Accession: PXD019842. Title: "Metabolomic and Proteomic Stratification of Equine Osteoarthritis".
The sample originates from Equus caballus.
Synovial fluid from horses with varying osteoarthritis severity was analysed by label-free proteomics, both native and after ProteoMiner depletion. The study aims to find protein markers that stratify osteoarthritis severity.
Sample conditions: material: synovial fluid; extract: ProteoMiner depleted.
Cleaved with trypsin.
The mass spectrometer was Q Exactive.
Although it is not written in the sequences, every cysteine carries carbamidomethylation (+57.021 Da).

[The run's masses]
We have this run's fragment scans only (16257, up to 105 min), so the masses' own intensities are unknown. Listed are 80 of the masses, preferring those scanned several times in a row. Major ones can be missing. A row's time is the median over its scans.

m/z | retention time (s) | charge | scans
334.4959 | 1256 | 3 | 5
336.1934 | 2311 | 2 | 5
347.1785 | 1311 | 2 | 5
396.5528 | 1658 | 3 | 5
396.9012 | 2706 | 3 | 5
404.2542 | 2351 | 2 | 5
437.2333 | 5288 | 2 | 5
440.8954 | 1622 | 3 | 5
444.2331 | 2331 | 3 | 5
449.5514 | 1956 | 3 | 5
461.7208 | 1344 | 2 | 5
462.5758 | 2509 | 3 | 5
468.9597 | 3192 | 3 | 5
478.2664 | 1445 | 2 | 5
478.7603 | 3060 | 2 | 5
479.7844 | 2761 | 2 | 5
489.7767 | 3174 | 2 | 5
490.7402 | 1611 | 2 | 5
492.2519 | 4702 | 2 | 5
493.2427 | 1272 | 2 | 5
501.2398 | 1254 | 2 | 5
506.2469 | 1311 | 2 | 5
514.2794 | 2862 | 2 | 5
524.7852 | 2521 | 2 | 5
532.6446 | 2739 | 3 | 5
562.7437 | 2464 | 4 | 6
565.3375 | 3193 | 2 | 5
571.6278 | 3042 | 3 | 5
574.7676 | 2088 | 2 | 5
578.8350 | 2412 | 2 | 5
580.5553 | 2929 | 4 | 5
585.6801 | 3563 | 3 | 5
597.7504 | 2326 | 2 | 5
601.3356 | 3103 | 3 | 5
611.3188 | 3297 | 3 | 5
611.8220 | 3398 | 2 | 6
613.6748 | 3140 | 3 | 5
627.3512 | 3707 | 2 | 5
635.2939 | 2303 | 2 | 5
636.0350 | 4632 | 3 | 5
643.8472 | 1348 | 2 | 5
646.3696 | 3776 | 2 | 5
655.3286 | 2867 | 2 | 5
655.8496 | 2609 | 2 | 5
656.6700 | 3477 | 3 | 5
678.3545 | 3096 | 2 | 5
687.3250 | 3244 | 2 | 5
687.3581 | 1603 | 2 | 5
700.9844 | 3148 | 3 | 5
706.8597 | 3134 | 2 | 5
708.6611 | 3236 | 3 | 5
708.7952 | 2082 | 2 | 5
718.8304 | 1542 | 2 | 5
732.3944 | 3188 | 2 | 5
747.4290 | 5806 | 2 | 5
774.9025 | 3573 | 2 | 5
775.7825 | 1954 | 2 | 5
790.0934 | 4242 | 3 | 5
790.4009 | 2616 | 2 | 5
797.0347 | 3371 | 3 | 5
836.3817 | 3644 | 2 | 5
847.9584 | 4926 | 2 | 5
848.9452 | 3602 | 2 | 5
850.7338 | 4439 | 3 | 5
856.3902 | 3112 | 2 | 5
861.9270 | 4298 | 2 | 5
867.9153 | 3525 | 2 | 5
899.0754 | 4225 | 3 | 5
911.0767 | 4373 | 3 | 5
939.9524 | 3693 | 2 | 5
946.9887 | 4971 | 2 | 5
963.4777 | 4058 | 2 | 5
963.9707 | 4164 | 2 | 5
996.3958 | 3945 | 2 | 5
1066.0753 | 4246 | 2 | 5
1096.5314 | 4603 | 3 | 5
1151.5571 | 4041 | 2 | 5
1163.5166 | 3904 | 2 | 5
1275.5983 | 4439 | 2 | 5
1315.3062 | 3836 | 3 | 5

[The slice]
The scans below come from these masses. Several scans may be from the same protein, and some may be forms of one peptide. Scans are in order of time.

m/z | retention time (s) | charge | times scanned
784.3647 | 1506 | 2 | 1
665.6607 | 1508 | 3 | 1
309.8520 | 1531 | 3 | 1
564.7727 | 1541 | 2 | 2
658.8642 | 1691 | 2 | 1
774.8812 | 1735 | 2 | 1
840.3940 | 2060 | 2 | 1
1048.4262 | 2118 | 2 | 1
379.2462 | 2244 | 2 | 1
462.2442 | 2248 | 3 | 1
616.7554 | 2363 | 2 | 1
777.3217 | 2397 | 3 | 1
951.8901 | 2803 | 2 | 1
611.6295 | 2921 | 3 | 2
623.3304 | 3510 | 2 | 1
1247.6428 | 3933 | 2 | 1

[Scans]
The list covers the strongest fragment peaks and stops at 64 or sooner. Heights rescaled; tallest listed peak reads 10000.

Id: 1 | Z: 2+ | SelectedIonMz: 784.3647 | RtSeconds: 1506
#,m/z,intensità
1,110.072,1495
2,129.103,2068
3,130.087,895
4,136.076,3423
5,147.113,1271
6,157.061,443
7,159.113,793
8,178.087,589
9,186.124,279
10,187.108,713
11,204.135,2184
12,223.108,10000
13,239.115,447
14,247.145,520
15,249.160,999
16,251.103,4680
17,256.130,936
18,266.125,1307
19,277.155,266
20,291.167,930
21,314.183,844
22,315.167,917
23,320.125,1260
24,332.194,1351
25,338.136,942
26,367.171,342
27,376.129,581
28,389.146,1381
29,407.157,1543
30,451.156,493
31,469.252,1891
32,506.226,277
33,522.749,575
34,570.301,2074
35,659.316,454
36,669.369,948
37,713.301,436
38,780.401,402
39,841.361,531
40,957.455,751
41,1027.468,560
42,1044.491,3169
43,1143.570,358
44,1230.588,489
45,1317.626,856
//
Putative peptide: SYSSVSCQVTHQGK
Certainty: 0.99
Fragment ions: 110.072 (Imm-H) | 129.103 (y1-H2O) | 130.087 (y1-NH3) | 136.076 (Imm-Y) | 147.113 (y1) | 186.124 (y2-H2O) | 187.108 (y2-NH3) | 204.135 (y2) | 223.108 (a2) | 239.115 (internal TH) | 251.103 (b2) | 266.125 (internal HQ) | 314.183 (y3-H2O) | 315.167 (y3-NH3) | 320.125 (b3-H2O) | 332.194 (y3) | 338.136 (b3) | 367.171 (internal THQ) | 376.129 (internal SCQ) | 407.157 (b4-H2O) | 469.252 (y4) | 506.226 (b5-H2O) | 522.749 (y9++) | 570.301 (y5) | 659.316 (y12++) | 669.369 (y6) | 780.401 (y7-NH3) | 957.455 (y8) | 1027.468 (y9-NH3) | 1044.491 (y9) | 1143.570 (y10) | 1230.588 (y11) | 1317.626 (y12)

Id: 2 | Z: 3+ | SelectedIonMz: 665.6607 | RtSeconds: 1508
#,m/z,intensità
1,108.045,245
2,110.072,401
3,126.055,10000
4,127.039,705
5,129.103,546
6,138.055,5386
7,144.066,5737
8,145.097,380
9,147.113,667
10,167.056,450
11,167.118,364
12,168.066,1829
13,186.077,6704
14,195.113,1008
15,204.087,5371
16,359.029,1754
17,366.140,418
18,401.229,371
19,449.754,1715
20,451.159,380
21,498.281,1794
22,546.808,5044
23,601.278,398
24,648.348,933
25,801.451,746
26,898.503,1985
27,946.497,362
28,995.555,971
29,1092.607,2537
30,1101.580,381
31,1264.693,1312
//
Putative peptide: TAPPPPGASQTIK and O-linked sugar of composition HexNAc2Hex2 (+730.264 Da), position not fixed by the fragments
Certainty: 0.90
Fragment ions: 129.103 (y1-H2O) | 138.055 (oxonium HexNAc fragment) | 144.066 (oxonium HexNAc fragment) | 145.097 (a2) | 147.113 (y1) | 167.118 (internal PP-CO) | 168.066 (oxonium HexNAc-2H2O) | 186.077 (oxonium HexNAc-H2O) | 195.113 (internal PP) | 204.087 (oxonium HexNAc) | 366.140 (oxonium HexHexNAc) | 401.229 (y8++) | 449.754 (y9++) | 498.281 (y10++) | 546.808 (y11++) | 801.451 (y8) | 898.503 (y9) | 995.555 (y10) | 1092.607 (y11) | 1264.693 (Y0)

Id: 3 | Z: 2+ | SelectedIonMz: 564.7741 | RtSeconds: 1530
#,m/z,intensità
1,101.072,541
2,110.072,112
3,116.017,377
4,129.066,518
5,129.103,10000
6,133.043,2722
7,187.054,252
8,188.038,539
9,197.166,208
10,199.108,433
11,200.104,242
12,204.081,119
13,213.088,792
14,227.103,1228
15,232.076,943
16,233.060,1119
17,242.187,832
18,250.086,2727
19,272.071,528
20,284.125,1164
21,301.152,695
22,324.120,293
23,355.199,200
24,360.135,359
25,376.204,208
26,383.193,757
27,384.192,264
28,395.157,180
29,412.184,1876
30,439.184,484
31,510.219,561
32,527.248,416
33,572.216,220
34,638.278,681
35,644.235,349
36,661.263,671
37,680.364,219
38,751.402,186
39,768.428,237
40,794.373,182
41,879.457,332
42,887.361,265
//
Putative peptide: LKPEPDAQCA
Certainty: 0.99
Fragment ions: 101.072 (Imm-Q) | 133.043 (Imm-C(cam)) | 232.076 (y2-H2O) | 242.187 (b2) | 250.086 (y2) | 360.135 (y3-H2O) | 376.204 (b7++) | 644.235 (y6-NH3) | 661.263 (y6) | 680.364 (b6) | 751.402 (b7) | 879.457 (b8) | 887.361 (y8)

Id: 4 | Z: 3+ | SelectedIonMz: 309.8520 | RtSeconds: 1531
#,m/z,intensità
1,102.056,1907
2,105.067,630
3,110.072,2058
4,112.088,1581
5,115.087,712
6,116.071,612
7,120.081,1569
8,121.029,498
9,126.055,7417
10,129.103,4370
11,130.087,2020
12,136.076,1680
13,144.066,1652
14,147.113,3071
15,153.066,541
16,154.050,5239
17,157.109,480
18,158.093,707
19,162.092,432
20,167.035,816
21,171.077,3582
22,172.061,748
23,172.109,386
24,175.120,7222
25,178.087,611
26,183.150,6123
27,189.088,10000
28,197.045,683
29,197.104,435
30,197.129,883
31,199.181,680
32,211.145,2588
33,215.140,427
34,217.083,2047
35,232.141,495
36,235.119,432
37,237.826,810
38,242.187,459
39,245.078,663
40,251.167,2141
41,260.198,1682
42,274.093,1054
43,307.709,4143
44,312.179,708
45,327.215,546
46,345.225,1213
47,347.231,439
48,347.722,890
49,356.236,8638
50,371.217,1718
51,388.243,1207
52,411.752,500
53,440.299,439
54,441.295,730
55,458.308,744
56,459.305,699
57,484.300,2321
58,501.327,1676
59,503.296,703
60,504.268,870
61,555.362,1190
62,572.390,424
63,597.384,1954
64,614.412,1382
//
Putative peptide: SEPLIGRR
Certainty: 0.99
Fragment ions: 102.056 (Imm-E) | 112.088 (Imm-R-NH3) | 157.109 (y1-H2O) | 158.093 (y1-NH3) | 175.120 (y1) | 183.150 (internal PL-CO) | 189.088 (a2) | 211.145 (internal PL) | 217.083 (b2) | 237.826 (y6+++) | 251.167 (y4++) | 307.709 (y5++) | 327.215 (internal IGR) | 347.722 (y6-NH3++) | 356.236 (y6++) | 371.217 (y3-NH3) | 388.243 (y3) | 411.752 (y7-H2O++) | 440.299 (internal LIGR) | 484.300 (y4-NH3) | 501.327 (y4) | 597.384 (y5-NH3) | 614.412 (y5)

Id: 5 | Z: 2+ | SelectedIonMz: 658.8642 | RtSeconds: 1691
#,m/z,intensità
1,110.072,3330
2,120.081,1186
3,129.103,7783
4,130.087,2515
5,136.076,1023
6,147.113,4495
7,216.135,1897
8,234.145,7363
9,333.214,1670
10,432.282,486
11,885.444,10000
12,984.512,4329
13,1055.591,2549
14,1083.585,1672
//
Putative peptide: RVLNTEGDVVSK
Certainty: 0.90
Fragment ions: 129.103 (y1-H2O) | 130.087 (y1-NH3) | 147.113 (y1) | 216.135 (y2-H2O) | 234.145 (y2) | 333.214 (y3) | 432.282 (y4) | 885.444 (b8) | 984.512 (b9) | 1055.591 (a10) | 1083.585 (b10)

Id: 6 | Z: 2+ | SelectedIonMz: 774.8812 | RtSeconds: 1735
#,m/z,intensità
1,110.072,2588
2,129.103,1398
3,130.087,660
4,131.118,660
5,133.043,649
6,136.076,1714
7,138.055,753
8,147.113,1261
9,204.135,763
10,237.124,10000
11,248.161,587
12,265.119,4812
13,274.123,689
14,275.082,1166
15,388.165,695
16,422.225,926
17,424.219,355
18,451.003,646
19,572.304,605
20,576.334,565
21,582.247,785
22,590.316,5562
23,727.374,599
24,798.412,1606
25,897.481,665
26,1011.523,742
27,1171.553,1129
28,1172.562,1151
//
Putative peptide: TYICNVAHPASSTK
Certainty: 0.99
Fragment ions: 110.072 (Imm-H) | 129.103 (y1-H2O) | 130.087 (y1-NH3) | 133.043 (Imm-C(cam)) | 136.076 (Imm-Y) | 147.113 (y1) | 237.124 (a2) | 248.161 (y2) | 265.119 (b2) | 274.123 (internal IC) | 275.082 (internal CN) | 388.165 (internal ICN) | 422.225 (y4) | 572.304 (y6-H2O) | 590.316 (y6) | 727.374 (y7) | 798.412 (y8) | 897.481 (y9) | 1011.523 (y10) | 1171.553 (y11) | 1172.562 (y11 isotope)

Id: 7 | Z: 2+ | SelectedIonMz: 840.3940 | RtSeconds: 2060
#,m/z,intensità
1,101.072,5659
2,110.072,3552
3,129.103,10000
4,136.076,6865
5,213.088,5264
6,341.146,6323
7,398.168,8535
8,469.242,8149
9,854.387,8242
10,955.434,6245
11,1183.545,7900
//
Putative peptide: PDQGVEVTGQYETEK
Certainty: 0.90
Fragment ions: 101.072 (Imm-Q) | 129.103 (y1-H2O) | 136.076 (Imm-Y) | 213.088 (b2) | 341.146 (b3) | 398.168 (b4) | 854.387 (y7) | 955.434 (y8) | 1183.545 (y10)

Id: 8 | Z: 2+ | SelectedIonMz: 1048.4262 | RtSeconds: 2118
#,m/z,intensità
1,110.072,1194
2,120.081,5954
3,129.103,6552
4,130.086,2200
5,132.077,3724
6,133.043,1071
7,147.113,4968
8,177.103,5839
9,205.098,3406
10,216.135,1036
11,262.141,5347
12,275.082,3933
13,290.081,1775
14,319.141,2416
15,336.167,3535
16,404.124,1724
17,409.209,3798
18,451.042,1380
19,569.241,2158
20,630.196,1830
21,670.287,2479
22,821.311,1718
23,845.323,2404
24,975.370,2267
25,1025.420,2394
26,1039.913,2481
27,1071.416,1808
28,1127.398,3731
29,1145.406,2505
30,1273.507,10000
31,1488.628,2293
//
Putative peptide: GFNCESKPEPEETCFDK with a sodium ion in place of a proton (+21.982 Da) (unlocalised)
Certainty: 0.90
Fragment ions: 120.081 (Imm-F) | 129.103 (y1-H2O) | 130.086 (y1-NH3) | 133.043 (Imm-C(cam)) | 147.113 (y1) | 177.103 (a2) | 205.098 (b2) | 216.135 (internal SK) | 262.141 (y2) | 275.082 (internal NC) | 290.081 (internal CE) | 319.141 (b3) | 404.124 (internal NCE) | 409.209 (y3) | 569.241 (y4) | 670.287 (y5) | 975.370 (b16++) | 1025.420 (y8) | 1039.913 (parent-NH3++) | 1071.416 (b9) | 1273.507 (y10) | 1488.628 (y12)

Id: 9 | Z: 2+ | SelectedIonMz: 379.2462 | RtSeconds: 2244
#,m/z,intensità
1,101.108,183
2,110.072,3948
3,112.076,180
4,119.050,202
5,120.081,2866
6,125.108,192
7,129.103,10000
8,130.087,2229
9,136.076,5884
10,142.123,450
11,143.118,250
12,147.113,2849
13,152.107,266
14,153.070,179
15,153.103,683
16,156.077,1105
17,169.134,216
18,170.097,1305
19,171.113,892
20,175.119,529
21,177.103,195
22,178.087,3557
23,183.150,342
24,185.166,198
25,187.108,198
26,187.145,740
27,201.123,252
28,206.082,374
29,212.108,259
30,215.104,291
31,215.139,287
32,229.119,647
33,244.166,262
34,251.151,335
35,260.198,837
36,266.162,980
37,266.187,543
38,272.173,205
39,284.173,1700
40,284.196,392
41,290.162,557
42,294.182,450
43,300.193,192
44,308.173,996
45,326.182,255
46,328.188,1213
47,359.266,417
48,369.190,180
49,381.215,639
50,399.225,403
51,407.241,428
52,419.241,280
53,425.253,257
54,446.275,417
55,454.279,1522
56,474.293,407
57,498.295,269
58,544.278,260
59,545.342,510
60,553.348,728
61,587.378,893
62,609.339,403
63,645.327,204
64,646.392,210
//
Putative peptide: AVLDVLK
Certainty: 0.98
Fragment ions: 101.108 (Imm-K) | 129.103 (y1-H2O) | 130.087 (y1-NH3) | 143.118 (a2) | 147.113 (y1) | 153.103 (b2-H2O) | 171.113 (b2) | 260.198 (y2) | 266.187 (b3-H2O) | 284.196 (b3) | 359.266 (y3) | 381.215 (b4-H2O) | 399.225 (b4) | 474.293 (y4) | 498.295 (b5) | 587.378 (y5)

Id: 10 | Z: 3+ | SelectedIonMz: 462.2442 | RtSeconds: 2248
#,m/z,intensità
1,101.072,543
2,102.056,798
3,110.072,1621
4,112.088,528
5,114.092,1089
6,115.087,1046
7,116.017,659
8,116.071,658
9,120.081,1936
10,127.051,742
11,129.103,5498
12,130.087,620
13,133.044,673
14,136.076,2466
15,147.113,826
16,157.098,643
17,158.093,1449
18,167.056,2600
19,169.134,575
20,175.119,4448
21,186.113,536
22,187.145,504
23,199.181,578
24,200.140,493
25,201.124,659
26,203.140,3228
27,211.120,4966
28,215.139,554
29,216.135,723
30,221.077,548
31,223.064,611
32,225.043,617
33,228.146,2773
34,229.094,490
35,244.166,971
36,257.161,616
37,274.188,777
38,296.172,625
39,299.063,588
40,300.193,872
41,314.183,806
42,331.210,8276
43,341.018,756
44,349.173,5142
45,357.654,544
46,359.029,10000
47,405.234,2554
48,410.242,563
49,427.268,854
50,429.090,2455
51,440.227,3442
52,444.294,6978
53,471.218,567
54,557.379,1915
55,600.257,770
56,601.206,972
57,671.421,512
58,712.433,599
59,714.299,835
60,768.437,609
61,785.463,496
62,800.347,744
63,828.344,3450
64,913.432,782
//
Putative peptide: ARPN(deam)CGGNLLGVR
Certainty: 0.98
Fragment ions: 112.088 (Imm-R-NH3) | 129.103 (internal GV-CO) | 133.044 (Imm-C(cam)) | 157.098 (internal GV) | 158.093 (y1-NH3) | 175.119 (y1) | 211.120 (b2-NH3) | 228.146 (b2) | 229.094 (internal GGN) | 257.161 (y2-NH3) | 274.188 (y2) | 314.183 (y3-NH3) | 331.210 (y3) | 357.654 (b7++) | 427.268 (y4-NH3) | 440.227 (b4) | 444.294 (y4) | 471.218 (b9++) | 557.379 (y5) | 600.257 (b5) | 601.206 (internal PN(deam)CGGN) | 671.421 (y6) | 714.299 (b7) | 768.437 (y8-NH3) | 785.463 (y8) | 800.347 (a8) | 828.344 (b8)

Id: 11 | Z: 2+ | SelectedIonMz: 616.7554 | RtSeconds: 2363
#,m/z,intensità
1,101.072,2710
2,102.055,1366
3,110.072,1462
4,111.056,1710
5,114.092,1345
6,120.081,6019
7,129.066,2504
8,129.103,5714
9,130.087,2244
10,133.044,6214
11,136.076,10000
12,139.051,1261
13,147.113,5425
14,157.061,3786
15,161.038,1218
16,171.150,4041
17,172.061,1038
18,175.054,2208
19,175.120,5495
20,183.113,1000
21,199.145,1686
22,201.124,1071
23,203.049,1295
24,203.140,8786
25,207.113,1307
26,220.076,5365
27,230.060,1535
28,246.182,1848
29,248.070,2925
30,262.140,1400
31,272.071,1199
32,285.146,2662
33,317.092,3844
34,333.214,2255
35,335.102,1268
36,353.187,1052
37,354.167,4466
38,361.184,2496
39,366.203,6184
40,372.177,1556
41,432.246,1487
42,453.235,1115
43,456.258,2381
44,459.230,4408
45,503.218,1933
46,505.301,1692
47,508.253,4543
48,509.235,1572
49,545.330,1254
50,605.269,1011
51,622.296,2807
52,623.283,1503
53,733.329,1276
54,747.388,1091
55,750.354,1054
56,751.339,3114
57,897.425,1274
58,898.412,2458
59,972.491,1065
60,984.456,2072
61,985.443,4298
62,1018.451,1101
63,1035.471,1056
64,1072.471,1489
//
Putative peptide: CSSFQ(deam)NFGER
Certainty: 0.55
Competing matches: CSSFQN(deam)FGER (0.40)
Fragment ions, taking the likeliest candidate: 102.055 (Imm-E) | 120.081 (Imm-F) | 133.044 (a1) | 175.120 (y1) | 220.076 (a2) | 230.060 (b2-H2O) | 248.070 (b2) | 317.092 (b3-H2O) | 335.102 (b3) | 361.184 (y3) | 508.253 (y4) | 605.269 (y5-NH3) | 622.296 (y5) | 733.329 (y6-H2O) | 751.339 (y6) | 898.412 (y7) | 985.443 (y8) | 1072.471 (y9)

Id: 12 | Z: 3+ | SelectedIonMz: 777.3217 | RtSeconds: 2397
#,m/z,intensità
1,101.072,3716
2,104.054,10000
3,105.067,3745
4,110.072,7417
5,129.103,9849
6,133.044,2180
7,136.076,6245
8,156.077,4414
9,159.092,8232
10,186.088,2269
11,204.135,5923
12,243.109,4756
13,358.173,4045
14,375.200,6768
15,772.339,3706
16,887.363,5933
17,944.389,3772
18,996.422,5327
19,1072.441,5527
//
Putative peptide: WDRQGEN(deam)GQMMSCTCLGNGK
Certainty: 0.90
Fragment ions: 101.072 (Imm-Q) | 104.054 (Imm-M) | 129.103 (y1-H2O) | 133.044 (Imm-C(cam)) | 159.092 (Imm-W) | 186.088 (internal QG) | 204.135 (y2) | 358.173 (y4-NH3) | 375.200 (y4) | 772.339 (b6) | 887.363 (b7) | 944.389 (b8) | 996.422 (y9) | 1072.441 (b9)

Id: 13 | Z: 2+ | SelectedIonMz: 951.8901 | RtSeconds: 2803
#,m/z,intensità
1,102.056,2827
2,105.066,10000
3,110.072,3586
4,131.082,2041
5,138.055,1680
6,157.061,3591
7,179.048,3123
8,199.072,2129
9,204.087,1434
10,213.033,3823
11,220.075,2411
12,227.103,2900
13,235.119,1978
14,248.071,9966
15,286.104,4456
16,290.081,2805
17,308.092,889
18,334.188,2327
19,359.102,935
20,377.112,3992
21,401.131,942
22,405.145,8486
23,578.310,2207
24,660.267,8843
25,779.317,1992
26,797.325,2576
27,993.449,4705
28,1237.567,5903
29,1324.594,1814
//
Putative peptide: SCESDSPFPVHPGTPEC
Certainty: 0.99
Fragment ions: 102.056 (Imm-E) | 110.072 (Imm-H) | 179.048 (y1) | 220.075 (a2) | 227.103 (internal PE) | 235.119 (internal HP) | 248.071 (b2) | 290.081 (y2-H2O) | 308.092 (y2) | 334.188 (internal PVH) | 359.102 (b3-H2O) | 377.112 (b3) | 405.145 (y3) | 578.310 (internal PFPVH) | 660.267 (y6) | 779.317 (y7-H2O) | 797.325 (y7) | 993.449 (y9) | 1237.567 (y11) | 1324.594 (y12)

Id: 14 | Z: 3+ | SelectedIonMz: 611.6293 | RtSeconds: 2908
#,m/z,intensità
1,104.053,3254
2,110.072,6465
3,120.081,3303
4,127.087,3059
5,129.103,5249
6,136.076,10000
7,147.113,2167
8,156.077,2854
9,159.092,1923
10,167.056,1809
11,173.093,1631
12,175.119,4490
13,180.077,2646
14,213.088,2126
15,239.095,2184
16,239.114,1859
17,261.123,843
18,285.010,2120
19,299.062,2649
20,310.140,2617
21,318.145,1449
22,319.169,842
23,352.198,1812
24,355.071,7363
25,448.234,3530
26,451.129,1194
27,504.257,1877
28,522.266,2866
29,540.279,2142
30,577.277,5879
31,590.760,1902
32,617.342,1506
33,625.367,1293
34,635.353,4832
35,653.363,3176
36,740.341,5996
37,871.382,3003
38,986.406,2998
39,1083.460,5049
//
Putative peptide: LTHTSLPPDMYECLR
Certainty: 0.99
Fragment ions: 104.053 (Imm-M) | 110.072 (Imm-H) | 136.076 (Imm-Y) | 175.119 (y1) | 213.088 (internal PD) | 239.114 (internal TH) | 310.140 (internal PPD) | 352.198 (b3) | 448.234 (y3) | 522.266 (b5-H2O) | 540.279 (b5) | 577.277 (y4) | 590.760 (y9++) | 625.367 (a6) | 635.353 (b6-H2O) | 653.363 (b6) | 740.341 (y5) | 871.382 (y6) | 986.406 (y7) | 1083.460 (y8)

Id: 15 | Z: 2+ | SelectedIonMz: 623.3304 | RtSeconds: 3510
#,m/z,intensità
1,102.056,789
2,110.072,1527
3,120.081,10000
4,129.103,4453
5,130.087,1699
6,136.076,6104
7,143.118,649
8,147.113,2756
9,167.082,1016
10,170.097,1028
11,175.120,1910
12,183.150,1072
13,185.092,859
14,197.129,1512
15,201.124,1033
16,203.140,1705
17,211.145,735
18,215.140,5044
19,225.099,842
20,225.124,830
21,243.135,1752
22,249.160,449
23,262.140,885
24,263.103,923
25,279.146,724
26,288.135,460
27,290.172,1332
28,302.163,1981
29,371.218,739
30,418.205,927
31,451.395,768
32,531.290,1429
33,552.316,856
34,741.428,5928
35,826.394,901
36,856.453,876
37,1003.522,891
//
Putative peptide: ELFDPIIQDR
Certainty: 0.99
Fragment ions: 102.056 (a1) | 120.081 (Imm-F) | 175.120 (y1) | 183.150 (internal PI-CO) | 211.145 (internal PI) | 215.140 (a2) | 225.124 (b2-H2O) | 243.135 (b2) | 263.103 (internal FD) | 371.218 (y6++) | 418.205 (y3) | 531.290 (y4) | 741.428 (y6) | 856.453 (y7) | 1003.522 (y8)

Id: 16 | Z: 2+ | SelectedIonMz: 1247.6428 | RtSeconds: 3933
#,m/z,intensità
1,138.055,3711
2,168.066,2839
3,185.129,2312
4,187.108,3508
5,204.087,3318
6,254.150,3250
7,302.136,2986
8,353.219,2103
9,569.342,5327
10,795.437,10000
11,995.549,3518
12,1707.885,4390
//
Putative peptide: AISVDVSDPDNSLSVSIPEPSPLR
Certainty: 0.60
Competing matches: anything else (0.40)
Fragment ions: 185.129 (b2) | 187.108 (internal SV) | 254.150 (b3-H2O) | 302.136 (internal SVD) | 353.219 (b4-H2O) | 569.342 (y5) | 795.437 (y7) | 995.549 (y9) | 1707.885 (y16)

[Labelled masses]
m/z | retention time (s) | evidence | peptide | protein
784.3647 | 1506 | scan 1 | SYSSVSCQVTHQGK | IGL
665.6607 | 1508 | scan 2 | TAPPPPGASQTIK, carrying O-linked sugar of composition HexNAc2Hex2 (+730.264 Da) at an undetermined site | Uncharacterized protein (A0A9L0TEW1)
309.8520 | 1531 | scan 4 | SEPLIGRR | FN1
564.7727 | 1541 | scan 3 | LKPEPDAQCA | ALB
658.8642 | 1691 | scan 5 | RVLNTEGDVVSK | QSOX1
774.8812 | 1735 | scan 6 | TYICNVAHPASSTK | IGHM
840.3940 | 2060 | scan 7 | PDQGVEVTGQYETEK | ITIH4
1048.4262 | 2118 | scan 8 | GFNCESKPEPEETCFDK with a sodium ion in place of a proton (+21.982 Da) (unlocalised) | FN1
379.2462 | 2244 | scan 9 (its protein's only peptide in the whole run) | AVLDVLK | PAK2 (rests on one peptide)
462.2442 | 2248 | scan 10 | ARPN(deam)CGGNLLGVR | ACAN
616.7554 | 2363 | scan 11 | CSSFQ(deam)NFGER (site uncertain) | ALB
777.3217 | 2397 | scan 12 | WDRQGEN(deam)GQMMSCTCLGNGK | FN1
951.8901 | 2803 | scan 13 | SCESDSPFPVHPGTPEC | Vitamin D-binding protein (F6T0P6)
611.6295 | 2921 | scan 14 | LTHTSLPPDMYECLR | LUM
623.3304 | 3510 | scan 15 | ELFDPIIQDR | a variant or close relative of CKB
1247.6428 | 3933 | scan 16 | AISVDVSDPDNSLSVSIPEPSPLR (uncertain) | ACAN, if the peptide is right

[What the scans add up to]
- Scans 3 and 11: 2 peptides of Albumin (ALB, P35747). These scans cover residues 139-148 and 223-232 of its 607 residues.
- Scans 4, 8 and 12: 3 peptides of Fibronectin (FN1, Q28377). These scans cover residues 84-100, 2073-2080 and 2355-2374 of its 2477 residues.